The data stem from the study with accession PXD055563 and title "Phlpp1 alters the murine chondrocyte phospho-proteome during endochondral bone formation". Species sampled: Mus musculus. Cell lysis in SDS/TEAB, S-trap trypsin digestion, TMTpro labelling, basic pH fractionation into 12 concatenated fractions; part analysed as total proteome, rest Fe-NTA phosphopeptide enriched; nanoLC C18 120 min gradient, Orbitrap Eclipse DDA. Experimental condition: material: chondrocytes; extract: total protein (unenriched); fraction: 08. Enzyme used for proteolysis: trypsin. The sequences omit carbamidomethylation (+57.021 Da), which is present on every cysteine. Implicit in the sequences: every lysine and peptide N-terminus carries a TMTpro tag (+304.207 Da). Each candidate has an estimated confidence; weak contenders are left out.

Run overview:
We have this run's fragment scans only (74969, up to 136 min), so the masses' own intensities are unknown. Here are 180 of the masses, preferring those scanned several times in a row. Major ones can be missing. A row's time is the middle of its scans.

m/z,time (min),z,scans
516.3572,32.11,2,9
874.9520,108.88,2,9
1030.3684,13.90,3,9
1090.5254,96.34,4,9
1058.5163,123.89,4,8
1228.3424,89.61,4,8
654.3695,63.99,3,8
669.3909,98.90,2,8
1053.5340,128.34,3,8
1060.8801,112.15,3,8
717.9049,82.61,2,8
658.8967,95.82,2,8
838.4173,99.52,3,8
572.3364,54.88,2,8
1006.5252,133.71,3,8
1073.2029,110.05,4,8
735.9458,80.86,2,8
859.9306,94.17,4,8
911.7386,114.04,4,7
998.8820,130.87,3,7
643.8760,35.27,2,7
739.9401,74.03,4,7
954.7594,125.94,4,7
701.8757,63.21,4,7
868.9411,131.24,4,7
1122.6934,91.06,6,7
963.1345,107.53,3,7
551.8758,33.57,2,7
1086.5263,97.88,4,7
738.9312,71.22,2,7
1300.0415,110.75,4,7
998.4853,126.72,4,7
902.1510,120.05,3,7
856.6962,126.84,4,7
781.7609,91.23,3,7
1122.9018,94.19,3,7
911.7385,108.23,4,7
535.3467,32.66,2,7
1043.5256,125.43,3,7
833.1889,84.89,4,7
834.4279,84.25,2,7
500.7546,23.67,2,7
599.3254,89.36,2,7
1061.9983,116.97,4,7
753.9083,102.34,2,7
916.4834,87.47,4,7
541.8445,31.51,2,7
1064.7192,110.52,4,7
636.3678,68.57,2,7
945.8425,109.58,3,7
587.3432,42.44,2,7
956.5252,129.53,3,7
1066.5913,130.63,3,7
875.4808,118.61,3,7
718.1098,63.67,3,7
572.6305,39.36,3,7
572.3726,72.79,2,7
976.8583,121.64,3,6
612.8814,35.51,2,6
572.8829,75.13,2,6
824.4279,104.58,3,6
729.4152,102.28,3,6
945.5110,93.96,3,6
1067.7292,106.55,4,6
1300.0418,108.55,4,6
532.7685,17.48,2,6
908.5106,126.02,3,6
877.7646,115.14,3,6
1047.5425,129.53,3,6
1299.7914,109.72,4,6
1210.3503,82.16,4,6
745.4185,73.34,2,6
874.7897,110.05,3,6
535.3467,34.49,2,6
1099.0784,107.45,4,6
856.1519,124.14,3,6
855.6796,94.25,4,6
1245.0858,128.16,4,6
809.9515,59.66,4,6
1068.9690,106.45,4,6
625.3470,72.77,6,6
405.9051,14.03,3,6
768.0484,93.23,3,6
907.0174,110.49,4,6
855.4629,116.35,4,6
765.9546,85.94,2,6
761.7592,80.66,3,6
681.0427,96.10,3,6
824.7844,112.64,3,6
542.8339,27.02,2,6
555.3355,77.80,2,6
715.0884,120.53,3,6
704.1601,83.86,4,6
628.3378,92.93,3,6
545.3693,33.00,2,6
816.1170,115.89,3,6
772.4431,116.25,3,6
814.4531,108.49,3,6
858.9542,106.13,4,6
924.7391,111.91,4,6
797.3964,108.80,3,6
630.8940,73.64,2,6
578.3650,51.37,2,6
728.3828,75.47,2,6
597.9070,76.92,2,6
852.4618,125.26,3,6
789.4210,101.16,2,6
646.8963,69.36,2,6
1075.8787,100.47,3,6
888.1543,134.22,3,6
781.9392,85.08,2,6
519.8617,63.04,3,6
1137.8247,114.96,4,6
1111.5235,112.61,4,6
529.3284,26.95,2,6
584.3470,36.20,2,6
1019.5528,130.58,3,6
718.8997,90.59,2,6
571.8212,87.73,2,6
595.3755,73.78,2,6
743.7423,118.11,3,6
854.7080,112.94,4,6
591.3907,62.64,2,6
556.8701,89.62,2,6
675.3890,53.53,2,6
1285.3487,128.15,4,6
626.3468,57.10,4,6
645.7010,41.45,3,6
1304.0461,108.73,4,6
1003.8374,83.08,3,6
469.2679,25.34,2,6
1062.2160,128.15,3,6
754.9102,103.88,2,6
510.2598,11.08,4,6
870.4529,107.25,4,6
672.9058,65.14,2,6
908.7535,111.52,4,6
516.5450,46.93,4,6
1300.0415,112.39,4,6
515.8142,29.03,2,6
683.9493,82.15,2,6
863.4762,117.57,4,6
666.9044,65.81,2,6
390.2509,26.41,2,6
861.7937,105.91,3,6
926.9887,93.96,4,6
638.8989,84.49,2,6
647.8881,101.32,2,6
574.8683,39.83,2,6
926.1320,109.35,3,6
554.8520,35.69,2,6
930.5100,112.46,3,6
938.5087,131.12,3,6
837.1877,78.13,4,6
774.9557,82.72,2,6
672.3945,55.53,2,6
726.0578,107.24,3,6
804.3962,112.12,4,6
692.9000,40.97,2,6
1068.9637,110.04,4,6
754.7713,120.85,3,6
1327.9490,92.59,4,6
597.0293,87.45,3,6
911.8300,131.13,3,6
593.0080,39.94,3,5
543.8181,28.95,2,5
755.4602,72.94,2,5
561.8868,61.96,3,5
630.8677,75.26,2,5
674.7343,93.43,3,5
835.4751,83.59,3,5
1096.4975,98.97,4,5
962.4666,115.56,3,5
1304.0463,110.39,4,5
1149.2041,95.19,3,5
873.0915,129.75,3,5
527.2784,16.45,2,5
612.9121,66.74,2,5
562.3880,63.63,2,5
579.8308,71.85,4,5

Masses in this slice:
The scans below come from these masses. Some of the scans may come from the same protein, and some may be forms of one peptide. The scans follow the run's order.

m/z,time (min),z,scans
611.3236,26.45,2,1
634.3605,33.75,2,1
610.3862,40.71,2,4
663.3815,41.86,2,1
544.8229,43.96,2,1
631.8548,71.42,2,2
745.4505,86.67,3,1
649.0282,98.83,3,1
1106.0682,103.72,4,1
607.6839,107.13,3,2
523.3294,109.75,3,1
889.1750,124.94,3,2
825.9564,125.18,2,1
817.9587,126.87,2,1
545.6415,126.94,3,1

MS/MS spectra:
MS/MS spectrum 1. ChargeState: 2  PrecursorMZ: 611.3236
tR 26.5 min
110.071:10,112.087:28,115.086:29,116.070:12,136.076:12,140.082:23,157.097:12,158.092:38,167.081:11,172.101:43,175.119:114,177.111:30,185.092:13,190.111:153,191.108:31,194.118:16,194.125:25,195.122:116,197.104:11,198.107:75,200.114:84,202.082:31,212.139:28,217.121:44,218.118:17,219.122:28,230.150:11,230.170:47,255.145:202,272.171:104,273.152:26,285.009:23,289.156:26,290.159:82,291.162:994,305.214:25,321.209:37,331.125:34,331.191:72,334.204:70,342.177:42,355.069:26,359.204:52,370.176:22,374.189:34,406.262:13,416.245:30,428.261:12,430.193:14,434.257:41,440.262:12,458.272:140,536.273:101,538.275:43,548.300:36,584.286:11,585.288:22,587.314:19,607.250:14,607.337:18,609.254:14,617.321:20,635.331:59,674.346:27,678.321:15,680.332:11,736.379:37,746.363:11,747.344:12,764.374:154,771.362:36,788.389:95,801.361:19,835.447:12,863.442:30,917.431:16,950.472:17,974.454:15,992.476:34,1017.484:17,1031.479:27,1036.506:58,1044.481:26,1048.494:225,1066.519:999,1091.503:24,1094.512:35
Rank 1: ENSEVSPR
Confidence: 0.99
Peak labels:
- y2-NH3+, 255.145
- b4+, 764.374
- y4+, 458.272
- y1+, 175.119
- y2+, 272.171
- y7+, 788.389
- b3+, 635.331
- y3+, 359.204
- y3-NH3+, 342.177
- b1+, 434.257
- y1-NH3+, 158.092
- a4+, 736.379
- y7-NH3+, 771.362
- b2+, 548.300
- int. NSE, 331.125
- b5+, 863.442
- R-NH3 immonium, 112.087
- y6+, 674.346
- whole tag, 305.214
- b3-H2O+, 617.321
- y5+, 587.314
- a3+, 607.337
- b6+, 950.472
- int. NSEV, 430.193
- a1+, 406.262
- b4-NH3+, 747.344
- a5+, 835.447
- y4-H2O+, 440.262
- b4-H2O+, 746.363

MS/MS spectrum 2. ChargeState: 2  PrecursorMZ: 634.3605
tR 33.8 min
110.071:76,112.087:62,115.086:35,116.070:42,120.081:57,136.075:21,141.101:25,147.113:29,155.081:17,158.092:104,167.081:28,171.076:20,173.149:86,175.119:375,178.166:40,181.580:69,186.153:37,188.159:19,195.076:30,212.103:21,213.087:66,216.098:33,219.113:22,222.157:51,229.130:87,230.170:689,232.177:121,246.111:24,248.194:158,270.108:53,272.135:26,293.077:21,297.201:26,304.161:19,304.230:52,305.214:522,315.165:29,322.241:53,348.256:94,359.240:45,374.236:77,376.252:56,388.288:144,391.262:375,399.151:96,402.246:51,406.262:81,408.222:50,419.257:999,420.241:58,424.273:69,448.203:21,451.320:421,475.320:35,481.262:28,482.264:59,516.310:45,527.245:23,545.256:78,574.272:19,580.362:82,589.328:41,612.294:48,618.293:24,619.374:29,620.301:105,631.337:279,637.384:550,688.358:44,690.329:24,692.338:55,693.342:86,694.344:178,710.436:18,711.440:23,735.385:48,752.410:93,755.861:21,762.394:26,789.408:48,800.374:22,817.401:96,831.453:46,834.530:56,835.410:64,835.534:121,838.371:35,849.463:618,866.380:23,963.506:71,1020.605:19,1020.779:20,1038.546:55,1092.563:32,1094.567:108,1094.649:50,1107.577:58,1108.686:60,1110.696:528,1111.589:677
Rank 1: GGPDEGK
Confidence: 0.35
Peak labels:
- b2+, 419.257
- y5+, 849.463
- y3+, 637.384
- whole tag, 305.214
- y1+, 451.320
- a2+, 391.262
- b4+, 631.337
- b6+, 817.401
- int. GPDE, 399.151
- y4+, 752.410
- int. GPD, 270.108
- y4-NH3+, 735.385
- a6+, 789.408
- y5-H2O+, 831.453
- b3+, 516.310
- y3-H2O+, 619.374

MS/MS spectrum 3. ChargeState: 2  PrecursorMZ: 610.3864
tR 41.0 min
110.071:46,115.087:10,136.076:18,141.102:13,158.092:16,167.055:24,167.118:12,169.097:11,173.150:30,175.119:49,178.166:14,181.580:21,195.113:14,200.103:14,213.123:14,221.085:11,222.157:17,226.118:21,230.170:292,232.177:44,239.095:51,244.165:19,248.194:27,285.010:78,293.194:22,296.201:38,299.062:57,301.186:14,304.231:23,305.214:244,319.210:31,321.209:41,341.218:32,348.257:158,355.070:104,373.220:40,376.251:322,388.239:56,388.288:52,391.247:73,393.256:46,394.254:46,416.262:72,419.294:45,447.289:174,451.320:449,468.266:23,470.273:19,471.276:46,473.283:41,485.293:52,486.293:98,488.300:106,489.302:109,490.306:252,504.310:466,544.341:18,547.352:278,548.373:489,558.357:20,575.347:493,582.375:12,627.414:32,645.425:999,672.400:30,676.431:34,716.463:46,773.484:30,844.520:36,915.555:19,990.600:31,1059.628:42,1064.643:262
Rank 1: AAGAPPK
Confidence: 0.99
Peak labels:
- y3+, 645.425
- b4+, 575.347
- y2+, 548.373
- b3+, 504.310
- y1+, 451.320
- b1+, 376.251
- a4+, 547.352
- whole tag, 305.214
- b2+, 447.289
- a1+, 348.257
- y4+, 716.463
- a2+, 419.294
- y6+, 844.520
- y3-H2O+, 627.414
- b5+, 672.400
- y5+, 773.484
- int. GAP, 226.118
- int. PP, 195.113
- int. AGA, 200.103
- int. AP-CO, 141.102
- int. PP-CO, 167.118
- int. AP, 169.097

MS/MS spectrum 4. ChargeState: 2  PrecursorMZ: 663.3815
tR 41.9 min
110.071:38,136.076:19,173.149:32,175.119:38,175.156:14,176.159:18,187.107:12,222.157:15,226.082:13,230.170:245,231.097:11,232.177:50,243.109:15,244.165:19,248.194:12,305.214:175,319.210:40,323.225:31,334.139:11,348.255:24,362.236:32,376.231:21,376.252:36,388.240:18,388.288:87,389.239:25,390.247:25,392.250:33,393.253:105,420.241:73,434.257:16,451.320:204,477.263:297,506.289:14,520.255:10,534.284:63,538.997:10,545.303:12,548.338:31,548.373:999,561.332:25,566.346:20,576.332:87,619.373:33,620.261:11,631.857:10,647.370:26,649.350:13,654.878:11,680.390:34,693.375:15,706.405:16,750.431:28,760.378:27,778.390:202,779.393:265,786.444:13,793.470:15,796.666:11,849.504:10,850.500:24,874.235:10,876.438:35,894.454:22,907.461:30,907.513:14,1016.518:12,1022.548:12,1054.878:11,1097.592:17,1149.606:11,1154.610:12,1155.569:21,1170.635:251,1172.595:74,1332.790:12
Rank 1: GDVSDPK
Confidence: 0.95
Peak labels:
- y2+, 548.373
- b2+, 477.263
- y1+, 451.320
- b5+, 778.390
- whole tag, 305.214
- b3+, 576.332
- b1+, 362.236
- a3+, 548.338
- y4+, 750.431
- b5-H2O+, 760.378
- int. VS, 187.107
- y5+, 849.504

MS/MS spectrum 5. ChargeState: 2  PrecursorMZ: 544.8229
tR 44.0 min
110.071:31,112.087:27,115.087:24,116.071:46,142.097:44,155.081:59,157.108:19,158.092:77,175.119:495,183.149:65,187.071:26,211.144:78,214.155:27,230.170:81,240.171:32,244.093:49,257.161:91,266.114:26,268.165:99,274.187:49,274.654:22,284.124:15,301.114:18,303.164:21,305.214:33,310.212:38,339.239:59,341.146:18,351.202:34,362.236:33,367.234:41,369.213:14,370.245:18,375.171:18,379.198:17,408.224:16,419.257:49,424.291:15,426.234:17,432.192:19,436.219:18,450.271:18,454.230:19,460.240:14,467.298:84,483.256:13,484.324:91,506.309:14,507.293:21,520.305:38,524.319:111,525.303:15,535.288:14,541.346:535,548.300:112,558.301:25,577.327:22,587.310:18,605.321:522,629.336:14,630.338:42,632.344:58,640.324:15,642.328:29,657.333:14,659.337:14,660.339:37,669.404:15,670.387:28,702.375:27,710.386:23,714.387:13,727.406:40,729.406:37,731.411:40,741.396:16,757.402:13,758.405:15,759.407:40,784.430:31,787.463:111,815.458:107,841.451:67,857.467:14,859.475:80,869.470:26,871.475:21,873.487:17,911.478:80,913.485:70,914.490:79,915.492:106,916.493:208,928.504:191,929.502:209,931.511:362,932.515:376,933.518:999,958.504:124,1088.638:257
Rank 1: GGEGPLVR
Confidence: 0.99
Peak labels:
- y5+, 541.346
- b4+, 605.321
- y1+, 175.119
- parent+, 1088.638
- b3+, 548.300
- a6+, 787.463
- y5-NH3+, 524.319
- b6+, 815.458
- int. GPL, 268.165
- y2-NH3+, 257.161
- y4+, 484.324
- y4-NH3+, 467.298
- y1-NH3+, 158.092
- int. GEG, 244.093
- y2+, 274.187
- b2+, 419.257
- int. GPLV, 367.234
- y7+, 727.406
- a3+, 520.305
- int. PLV, 310.212
- b1+, 362.236
- whole tag, 305.214
- y6+, 670.387
- b5+, 702.375
- R-NH3 immonium, 112.087
- int. EGP-H2O, 266.114
- y7-NH3+, 710.386
- a4+, 577.327
- y1-H2O+, 157.108
- y3-NH3+, 370.245
- int. GEGP, 341.146
- b4-H2O+, 587.310
- int. EGP, 284.124

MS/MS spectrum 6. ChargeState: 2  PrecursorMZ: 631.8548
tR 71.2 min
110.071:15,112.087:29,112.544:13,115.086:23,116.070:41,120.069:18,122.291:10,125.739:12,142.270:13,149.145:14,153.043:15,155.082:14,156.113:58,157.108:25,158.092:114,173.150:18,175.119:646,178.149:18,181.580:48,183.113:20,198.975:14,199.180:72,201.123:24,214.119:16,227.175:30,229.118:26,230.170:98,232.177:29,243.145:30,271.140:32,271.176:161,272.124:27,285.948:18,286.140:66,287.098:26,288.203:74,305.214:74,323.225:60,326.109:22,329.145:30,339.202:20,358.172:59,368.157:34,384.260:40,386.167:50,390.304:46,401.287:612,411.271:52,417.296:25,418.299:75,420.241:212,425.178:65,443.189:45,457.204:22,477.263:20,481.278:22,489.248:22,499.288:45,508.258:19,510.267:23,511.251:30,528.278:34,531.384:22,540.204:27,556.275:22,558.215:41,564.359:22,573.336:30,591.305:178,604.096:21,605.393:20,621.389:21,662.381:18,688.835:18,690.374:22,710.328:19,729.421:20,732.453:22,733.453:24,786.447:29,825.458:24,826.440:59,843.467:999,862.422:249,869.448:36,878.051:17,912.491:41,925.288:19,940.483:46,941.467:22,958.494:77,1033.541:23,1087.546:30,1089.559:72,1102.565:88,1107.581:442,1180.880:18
Rank 1: N[Deamidated]GGGVGDILR
Confidence: 0.99
Peak labels:
- y9+, 843.467
- y1+, 175.119
- y3+, 401.287
- b7+, 862.422
- b1+, 420.241
- b4+, 591.305
- y2-NH3+, 271.176
- y1-NH3+, 158.092
- y2+, 288.203
- whole tag, 305.214
- int. IL-CO, 199.180
- int. GDI, 286.140
- y9-NH3+, 826.440
- y4-NH3+, 499.288
- y3-NH3+, 384.260
- int. GGGV, 271.140
- y5+, 573.336
- int. GVGD, 329.145
- int. IL, 227.175
- y8+, 786.447
- R-NH3 immonium, 112.087
- int. VGD, 272.124
- int. DI, 229.118
- y1-H2O+, 157.108
- y9-H2O+, 825.458
- int. DI-CO, 201.123
- b5+, 690.374
- b2+, 477.263
- y7+, 729.421
- a5+, 662.381
- int. GGV, 214.119

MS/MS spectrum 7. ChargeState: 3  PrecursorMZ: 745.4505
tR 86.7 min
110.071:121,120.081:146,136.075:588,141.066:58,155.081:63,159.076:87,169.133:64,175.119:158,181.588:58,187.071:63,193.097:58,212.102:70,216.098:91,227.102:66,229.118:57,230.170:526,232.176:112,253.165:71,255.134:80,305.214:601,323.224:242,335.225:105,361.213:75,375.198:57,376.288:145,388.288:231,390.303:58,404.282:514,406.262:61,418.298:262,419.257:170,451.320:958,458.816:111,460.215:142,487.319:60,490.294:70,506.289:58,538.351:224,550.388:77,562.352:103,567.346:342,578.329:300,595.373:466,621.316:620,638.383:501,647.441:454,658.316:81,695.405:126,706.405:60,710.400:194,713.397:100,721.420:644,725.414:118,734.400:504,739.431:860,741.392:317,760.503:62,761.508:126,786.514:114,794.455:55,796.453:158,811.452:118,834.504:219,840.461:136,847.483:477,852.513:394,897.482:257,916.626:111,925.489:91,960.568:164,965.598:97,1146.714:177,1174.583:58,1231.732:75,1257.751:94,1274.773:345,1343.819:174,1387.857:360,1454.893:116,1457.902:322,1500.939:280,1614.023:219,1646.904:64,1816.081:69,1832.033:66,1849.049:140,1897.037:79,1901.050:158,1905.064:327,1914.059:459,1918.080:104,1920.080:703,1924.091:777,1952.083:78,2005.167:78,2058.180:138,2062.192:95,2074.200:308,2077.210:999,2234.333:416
Rank 1: NSDILIQTELRPVK
Confidence: 0.99
Peak labels:
- y1+, 451.320
- b3+, 621.316
- whole tag, 305.214
- b4+, 734.400
- b5+, 847.483
- y3+, 647.441
- parent+, 2234.333
- y9+, 1387.857
- y8+, 1274.773
- y10+, 1500.939
- y11+, 1614.023
- y7+, 1146.714
- b1+, 419.257
- b6+, 960.568
- y4-NH3+, 786.514
- y5++, 458.816
- y5+, 916.626
- y8-NH3+, 1257.751
- y2+, 550.388
- y13+, 1816.081
- a4+, 706.405
- b2+, 506.289
- b11++, 794.455
Probable second peptide in the scan: SLGYAYVNFQQPADAER [z=3] - y1+ 175.119, y3+ 375.198, b3+ 562.352, y6+ 658.316, b4+ 725.414, b5+ 796.453

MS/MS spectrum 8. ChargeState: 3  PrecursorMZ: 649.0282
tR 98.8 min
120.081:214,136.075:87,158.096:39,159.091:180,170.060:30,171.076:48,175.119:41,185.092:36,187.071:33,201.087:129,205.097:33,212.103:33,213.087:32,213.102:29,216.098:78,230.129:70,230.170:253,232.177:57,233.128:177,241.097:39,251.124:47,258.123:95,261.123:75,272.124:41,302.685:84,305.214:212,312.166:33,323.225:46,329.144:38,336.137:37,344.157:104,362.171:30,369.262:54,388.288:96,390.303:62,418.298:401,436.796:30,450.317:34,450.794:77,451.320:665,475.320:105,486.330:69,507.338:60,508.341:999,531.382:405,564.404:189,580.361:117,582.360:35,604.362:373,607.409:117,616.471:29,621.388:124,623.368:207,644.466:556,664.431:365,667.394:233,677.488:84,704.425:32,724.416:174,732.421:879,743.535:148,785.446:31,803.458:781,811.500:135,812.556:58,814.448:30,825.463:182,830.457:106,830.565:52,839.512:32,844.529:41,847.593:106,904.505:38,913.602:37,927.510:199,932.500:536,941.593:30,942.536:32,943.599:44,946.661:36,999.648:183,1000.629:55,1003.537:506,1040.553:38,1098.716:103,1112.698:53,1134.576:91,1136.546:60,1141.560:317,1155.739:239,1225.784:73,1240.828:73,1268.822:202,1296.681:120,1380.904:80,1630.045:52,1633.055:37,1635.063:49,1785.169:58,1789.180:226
Rank 1: IGEQAEAMFGVGK
Confidence: 0.99
Peak labels:
- y2+, 508.341
- b4+, 732.421
- b5+, 803.458
- y1+, 451.320
- b6+, 932.500
- b7+, 1003.537
- b1+, 418.298
- b3+, 604.362
- y4+, 664.431
- F immonium, 120.081
- whole tag, 305.214
- y5+, 811.500
- int. AE, 201.087
- y3+, 607.409
- b2+, 475.320
- b8+, 1134.576
- a1+, 390.303
- int. AEA, 272.124
- int. EQA, 329.144
- a6+, 904.505
- int. MFG, 336.137
- int. FG, 205.097
- int. GE, 187.071
- a4+, 704.425
- y6+, 942.536
- b5-H2O+, 785.446
Probable second peptide in the scan: LLIVSTSPYSEK [z=3] - b2+ 531.382, y2+ 580.361, b3+ 644.466, y3+ 667.394, b4+ 743.535, y4+ 830.457, b5+ 830.565, y5+ 927.510

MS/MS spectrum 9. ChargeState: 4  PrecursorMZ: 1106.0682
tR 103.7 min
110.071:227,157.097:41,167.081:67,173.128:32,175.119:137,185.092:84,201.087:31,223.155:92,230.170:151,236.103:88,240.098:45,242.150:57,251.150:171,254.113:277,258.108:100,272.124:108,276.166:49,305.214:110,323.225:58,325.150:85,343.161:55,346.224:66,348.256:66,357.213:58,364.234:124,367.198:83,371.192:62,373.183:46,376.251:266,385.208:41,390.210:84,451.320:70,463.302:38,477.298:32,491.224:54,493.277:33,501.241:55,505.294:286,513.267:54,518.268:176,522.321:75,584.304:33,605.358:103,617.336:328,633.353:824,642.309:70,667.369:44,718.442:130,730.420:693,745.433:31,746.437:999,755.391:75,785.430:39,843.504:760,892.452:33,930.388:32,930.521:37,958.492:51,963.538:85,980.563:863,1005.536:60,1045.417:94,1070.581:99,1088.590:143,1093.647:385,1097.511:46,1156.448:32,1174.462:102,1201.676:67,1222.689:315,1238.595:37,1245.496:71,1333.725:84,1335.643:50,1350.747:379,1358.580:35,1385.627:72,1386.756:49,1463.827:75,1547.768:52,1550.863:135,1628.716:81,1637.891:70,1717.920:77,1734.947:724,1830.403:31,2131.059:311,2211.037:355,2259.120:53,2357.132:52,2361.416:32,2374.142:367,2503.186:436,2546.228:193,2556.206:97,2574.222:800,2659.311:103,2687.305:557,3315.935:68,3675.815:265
Rank 1: AEQLPSSALQGSEQREDQDEALPSSIQELHLLVQNTR
Confidence: 0.99
Peak labels:
- b4+, 746.437
- y8+, 980.563
- b3+, 633.353
- b21+, 2574.222
- y15+, 1734.947
- y6+, 730.420
- b22+, 2687.305
- b20+, 2503.186
- y9+, 1093.647
- y11+, 1350.747
- b19+, 2374.142
- y5+, 617.336
- y10+, 1222.689
- b17+, 2131.059
- b2+, 505.294
- int. PSS-H2O, 254.113
- b1+, 376.251
- y33+, 3675.815
- H immonium, 110.071
- a21+, 2546.228
- y4+, 518.268
- int. LH, 251.150
- b8+, 1088.590
- y1+, 175.119
- y13+, 1550.863
- a4+, 718.442
- int. LHL, 364.234
- whole tag, 305.214
- int. PSS, 272.124
- a22+, 2659.311
- a3+, 605.358
- int. EQ, 258.108
- b8-H2O+, 1070.581
- b21-H2O+, 2556.206
- int. LH-CO, 223.155
- y8-NH3+, 963.538
- int. PS, 185.092
- y3+, 390.210
- y11-NH3+, 1333.725
- y15-NH3+, 1717.920
- y12+, 1463.827
- y14+, 1637.891
- int. PSSIQE, 642.309
- b9+, 1201.676
- int. PS-H2O, 167.081
- a1+, 348.256
- int. EQL, 371.192
- int. QL, 242.150
- y4-NH3+, 501.241
- int. PSSA, 343.161
- int. PSSIQ, 513.267
- b18+, 2259.120
- b19-NH3+, 2357.132
- b22-NH3++, 1335.643
- b11+, 1386.756
- y2+, 276.166
- y3-NH3+, 373.183
- int. EQ-H2O, 240.098
- y11-NH3++, 667.369
- int. PS-CO, 157.097
- int. LPSS, 385.208
- int. HLLV, 463.302
- b6+, 930.521
- int. ELHL, 493.277
- int. PSSALQ, 584.304
- a2+, 477.298
- int. EA, 201.087

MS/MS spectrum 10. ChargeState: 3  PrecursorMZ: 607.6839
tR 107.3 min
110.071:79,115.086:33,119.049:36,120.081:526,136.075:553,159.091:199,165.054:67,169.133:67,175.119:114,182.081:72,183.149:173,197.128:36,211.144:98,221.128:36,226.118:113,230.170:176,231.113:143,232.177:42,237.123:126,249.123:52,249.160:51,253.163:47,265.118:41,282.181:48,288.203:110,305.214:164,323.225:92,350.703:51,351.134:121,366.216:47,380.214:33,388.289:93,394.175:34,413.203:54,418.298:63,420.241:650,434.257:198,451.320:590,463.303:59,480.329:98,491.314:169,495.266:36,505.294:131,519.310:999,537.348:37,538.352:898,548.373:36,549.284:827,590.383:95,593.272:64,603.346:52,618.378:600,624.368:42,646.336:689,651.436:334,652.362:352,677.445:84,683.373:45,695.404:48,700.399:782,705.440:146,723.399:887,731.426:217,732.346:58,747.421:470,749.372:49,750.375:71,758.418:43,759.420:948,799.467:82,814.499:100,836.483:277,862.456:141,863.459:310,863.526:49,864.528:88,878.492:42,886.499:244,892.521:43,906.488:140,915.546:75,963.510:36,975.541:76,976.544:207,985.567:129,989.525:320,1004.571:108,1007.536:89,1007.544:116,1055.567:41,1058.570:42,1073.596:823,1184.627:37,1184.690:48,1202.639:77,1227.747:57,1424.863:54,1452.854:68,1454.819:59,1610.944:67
Rank 1: EAFAIVSVPVSEIR
Confidence: 0.99
Peak labels:
- b4+, 723.399
- y6+, 700.399
- F immonium, 120.081
- b3+, 652.362
- b5+, 836.483
- y8+, 886.499
- b1+, 434.257
- whole tag, 305.214
- b2+, 505.294
- y9+, 985.567
- y1+, 175.119
- y2+, 288.203
- b7-H2O+, 1004.571
- y7+, 799.467
- int. PVSE, 413.203
- y5+, 603.346
- y6++, 350.703
- a4+, 695.404
- y6-NH3+, 683.373
- a3+, 624.368
Probable second peptide in the scan: EDPIFTYLSK [z=3] - y1+ 451.320, y2+ 538.352, b2+ 549.284, b3+ 646.336, y3+ 651.436, b4+ 759.420, y4+ 814.499, b5+ 906.488, y5+ 915.546, b6+ 1007.536

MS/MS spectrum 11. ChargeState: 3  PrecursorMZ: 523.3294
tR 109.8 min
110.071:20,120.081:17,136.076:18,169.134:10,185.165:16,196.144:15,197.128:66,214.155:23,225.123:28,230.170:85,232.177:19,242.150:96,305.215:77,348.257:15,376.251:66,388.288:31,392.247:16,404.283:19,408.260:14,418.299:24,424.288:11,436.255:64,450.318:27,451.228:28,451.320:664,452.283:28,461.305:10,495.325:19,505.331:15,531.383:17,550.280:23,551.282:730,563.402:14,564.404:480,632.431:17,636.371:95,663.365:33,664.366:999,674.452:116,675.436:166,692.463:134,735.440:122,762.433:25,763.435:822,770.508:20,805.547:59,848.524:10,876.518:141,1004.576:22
Rank 1: MDLVLQLK
Confidence: 0.99
Peak labels:
- b3+, 664.366
- b4+, 763.435
- b2+, 551.282
- y1+, 451.320
- y2+, 564.404
- y3-NH3+, 675.436
- b5+, 876.518
- y3+, 692.463
- a4+, 735.440
- y3-H2O+, 674.452
- int. LQ, 242.150
- a3+, 636.371
- whole tag, 305.215
- b1+, 436.255
- y4+, 805.547
- int. LQ-CO, 214.155
- b6+, 1004.576
- a1+, 408.260
- a5+, 848.524

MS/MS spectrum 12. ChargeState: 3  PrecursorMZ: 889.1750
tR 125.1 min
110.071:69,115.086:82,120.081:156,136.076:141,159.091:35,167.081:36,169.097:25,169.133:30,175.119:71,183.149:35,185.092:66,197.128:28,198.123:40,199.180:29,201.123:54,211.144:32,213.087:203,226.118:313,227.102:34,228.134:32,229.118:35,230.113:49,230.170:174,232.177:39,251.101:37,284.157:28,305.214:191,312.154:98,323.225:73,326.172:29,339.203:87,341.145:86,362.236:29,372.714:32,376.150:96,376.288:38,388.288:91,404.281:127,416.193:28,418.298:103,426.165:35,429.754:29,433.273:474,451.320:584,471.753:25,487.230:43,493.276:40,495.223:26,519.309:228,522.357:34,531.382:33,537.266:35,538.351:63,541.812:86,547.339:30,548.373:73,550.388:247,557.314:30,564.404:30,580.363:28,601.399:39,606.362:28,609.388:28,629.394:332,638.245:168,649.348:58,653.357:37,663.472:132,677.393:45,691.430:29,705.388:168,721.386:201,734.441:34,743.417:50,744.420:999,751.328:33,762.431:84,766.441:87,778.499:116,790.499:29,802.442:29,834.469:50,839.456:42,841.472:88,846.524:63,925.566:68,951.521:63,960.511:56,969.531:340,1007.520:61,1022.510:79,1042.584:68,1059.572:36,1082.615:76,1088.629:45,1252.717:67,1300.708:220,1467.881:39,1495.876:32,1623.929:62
Rank 1: QPVDPQLLGIPDYFDIVK
Confidence: 0.99
Peak labels:
- b4+, 744.420
- y1+, 451.320
- b1+, 433.273
- b6+, 969.531
- b3+, 629.394
- int. PQ, 226.118
- y2+, 550.388
- y8+, 1300.708
- int. DP, 213.087
- whole tag, 305.214
- int. PDYFD, 638.245
- F immonium, 120.081
- Y immonium, 136.076
- y3+, 663.472
- y4+, 778.499
- int. PVD, 312.154
- int. PDY, 376.150
- b5+, 841.472
- int. PQL, 339.203
- int. DPQ, 341.145
- b7+, 1082.615
- y5+, 925.566
- b9+, 1252.717
- int. DP-CO, 185.092
- b6-H2O+, 951.521
- int. DI-CO, 201.123
- y6+, 1088.629
- int. PQ-CO, 198.123
- a3+, 601.399
- int. DYF, 426.165
- int. DI, 229.118
- int. IP-CO, 183.149
- int. PVDPQ, 537.266
- int. PDYFDI, 751.328
- int. IP, 211.144
- int. PV-CO, 169.133
- int. IPD, 326.172
- int. PV, 197.128

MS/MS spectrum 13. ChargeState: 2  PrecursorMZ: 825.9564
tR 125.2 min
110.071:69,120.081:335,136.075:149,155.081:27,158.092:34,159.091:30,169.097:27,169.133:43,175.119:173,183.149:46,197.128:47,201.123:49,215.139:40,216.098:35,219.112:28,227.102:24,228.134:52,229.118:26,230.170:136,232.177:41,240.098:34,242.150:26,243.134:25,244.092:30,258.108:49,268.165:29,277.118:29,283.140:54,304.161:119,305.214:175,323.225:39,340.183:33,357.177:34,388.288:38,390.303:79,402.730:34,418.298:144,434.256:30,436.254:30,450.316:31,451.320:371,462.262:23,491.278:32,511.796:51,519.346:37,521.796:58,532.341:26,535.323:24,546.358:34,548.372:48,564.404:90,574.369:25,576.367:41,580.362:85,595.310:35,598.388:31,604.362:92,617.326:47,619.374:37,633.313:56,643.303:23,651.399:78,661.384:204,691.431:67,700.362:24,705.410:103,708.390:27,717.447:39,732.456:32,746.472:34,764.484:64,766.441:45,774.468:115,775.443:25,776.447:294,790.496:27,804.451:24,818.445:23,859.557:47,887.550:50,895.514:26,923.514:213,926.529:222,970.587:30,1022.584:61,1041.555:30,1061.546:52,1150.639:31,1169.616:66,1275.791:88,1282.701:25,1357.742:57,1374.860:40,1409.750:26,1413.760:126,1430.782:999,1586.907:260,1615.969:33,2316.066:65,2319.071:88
Rank 1: LQDIIM[Oxidation]ALEER
Confidence: 0.90
Peak labels:
- y8-CH4SO+, 926.529
- b3+, 661.384
- whole tag, 305.214
- y1+, 175.119
- b1+, 418.298
- y2+, 304.161
- b4+, 774.468
- a1+, 390.303
- y10-CH4SO+, 1169.616
- b5+, 887.550
- y5+, 617.326
- a5+, 859.557
- b2+, 546.358
- y1-NH3+, 158.092
- a4+, 746.472
- b6-CH4SO+, 970.587
- y9-CH4SO+, 1041.555
- y6-CH4SO+, 700.362
Probable second peptide in the scan: ITGEAFVQFASQELAEK [z=3] - y1+ 451.320, b2+ 519.346, b3+ 576.367, y2+ 580.362, y3+ 651.399, b4+ 705.410, y4+ 764.484, b5+ 776.447, b6+ 923.514, b7+ 1022.584, b8+ 1150.639

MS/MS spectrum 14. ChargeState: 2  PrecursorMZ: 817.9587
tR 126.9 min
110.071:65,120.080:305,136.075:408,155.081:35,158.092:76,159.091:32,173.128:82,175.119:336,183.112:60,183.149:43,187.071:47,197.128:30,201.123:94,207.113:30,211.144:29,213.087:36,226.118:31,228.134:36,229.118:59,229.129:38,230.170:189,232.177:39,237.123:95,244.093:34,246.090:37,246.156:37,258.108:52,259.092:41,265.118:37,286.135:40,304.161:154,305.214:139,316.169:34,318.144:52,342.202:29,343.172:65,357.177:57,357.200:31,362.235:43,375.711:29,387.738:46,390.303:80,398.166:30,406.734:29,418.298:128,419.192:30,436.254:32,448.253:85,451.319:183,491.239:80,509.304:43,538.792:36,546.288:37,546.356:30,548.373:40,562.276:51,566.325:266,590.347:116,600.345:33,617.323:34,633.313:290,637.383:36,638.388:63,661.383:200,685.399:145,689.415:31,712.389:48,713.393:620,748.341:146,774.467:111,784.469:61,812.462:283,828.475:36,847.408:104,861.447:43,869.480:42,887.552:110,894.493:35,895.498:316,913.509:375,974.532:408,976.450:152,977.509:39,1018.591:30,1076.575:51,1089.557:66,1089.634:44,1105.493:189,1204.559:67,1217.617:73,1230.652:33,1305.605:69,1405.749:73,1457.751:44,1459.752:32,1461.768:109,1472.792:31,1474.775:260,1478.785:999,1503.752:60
Relative to scan 13, this peptide measures about 16.00 Da lighter. Shared peaks include scan 13's b1+, b2+, b3+, b4+, b5+, y1+, y2+ and y5+.
Rank 1: LQDIIMALEER
Confidence: 0.99
Peak labels:
- y8+, 974.532
- y1+, 175.119
- b3+, 661.383
- y2+, 304.161
- whole tag, 305.214
- b1+, 418.298
- b4+, 774.467
- b5+, 887.552
- a1+, 390.303
- y1-NH3+, 158.092
- y10+, 1217.617
- y9+, 1089.557
- b7+, 1089.634
- y7+, 861.447
- y4+, 546.288
- y5+, 617.323
- b2+, 546.356
- b6+, 1018.591

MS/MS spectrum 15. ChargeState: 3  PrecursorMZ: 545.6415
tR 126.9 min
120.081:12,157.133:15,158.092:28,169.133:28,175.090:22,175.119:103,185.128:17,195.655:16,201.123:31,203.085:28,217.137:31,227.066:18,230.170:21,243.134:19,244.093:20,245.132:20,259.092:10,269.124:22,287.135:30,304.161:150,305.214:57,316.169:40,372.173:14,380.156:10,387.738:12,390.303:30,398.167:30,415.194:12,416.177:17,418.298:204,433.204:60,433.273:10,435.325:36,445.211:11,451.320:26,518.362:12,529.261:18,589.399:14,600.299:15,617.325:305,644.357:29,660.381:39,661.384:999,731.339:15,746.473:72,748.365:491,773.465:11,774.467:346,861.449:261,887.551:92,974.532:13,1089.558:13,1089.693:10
The same neutral mass as scan 14, in a different charge state and at about the same time. The peaks in common include scan 14's b4+, b5+, y1+, y2+, y5+, y7+, y8+ and y9+.
Rank 1: LQDIIMALEER
Confidence: 0.99
Peak labels:
- b3+, 661.384
- y6+, 748.365
- b4+, 774.467
- y5+, 617.325
- y7+, 861.449
- b1+, 418.298
- y2+, 304.161
- y1+, 175.119
- b5+, 887.551
- a4+, 746.473
- y3+, 433.204
- whole tag, 305.214
- int. IMA, 316.169
- int. IM-CO, 217.137
- a1+, 390.303
- y2-NH3+, 287.135
- b3-NH3+, 644.357
- y1-NH3+, 158.092
- int. MA, 203.085
- int. MA-CO, 175.090
- int. QD, 244.093
- int. IM, 245.132
- int. LE, 243.134
- y4-NH3+, 529.261
- int. AL, 185.128
- y3-NH3+, 416.177
- int. AL-CO, 157.133
- y5-NH3+, 600.299
- y6-NH3+, 731.339
- int. LEE, 372.173
- y8+, 974.532
- y9+, 1089.558
- a2+, 518.362
- y3-H2O+, 415.194
- int. MALE, 445.211
- int. EE, 259.092

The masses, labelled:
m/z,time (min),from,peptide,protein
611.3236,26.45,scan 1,ENSEVSPR,Itpr3
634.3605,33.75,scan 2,GGPDEGK (only a guess),-
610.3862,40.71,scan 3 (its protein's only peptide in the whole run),AAGAPPK,Os9 (rests on one peptide)
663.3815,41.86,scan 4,GDVSDPK,Itpr3
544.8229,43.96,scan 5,GGEGPLVR,Itpr3
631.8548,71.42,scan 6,N[Deamidated]GGGVGDILR,Itpr3
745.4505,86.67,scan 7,NSDILIQTELRPVK,Itpr3
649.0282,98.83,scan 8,IGEQAEAMFGVGK,Itpr3
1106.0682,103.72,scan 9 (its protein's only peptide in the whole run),AEQLPSSALQGSEQREDQDEALPSSIQELHLLVQNTR,Rabep2 (rests on one peptide)
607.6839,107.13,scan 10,EAFAIVSVPVSEIR,Itpr3
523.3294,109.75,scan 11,MDLVLQLK,Itpr3 (or a close relative)
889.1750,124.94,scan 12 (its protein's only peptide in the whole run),QPVDPQLLGIPDYFDIVK,Ep300 (or a close relative) (rests on one peptide)
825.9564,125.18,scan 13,LQDIIM[Oxidation]ALEER,Itpr3
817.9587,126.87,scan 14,LQDIIMALEER,Itpr3
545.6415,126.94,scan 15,LQDIIMALEER,Itpr3

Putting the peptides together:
- Scans 1, 4, 5, 6, 7, 8, 10, 11, 13, 14 and 15: 9 peptides of Inositol 1,4,5-trisphosphate-gated calcium channel ITPR3 (Itpr3, P70227). These scans cover residues 325-331, 427-440, 530-537, 661-674, 1028-1040, 1595-1605, 1985-1992, 2039-2046 and 2471-2480 of its 2670 residues. 1 of the peptides could also come from a close relative.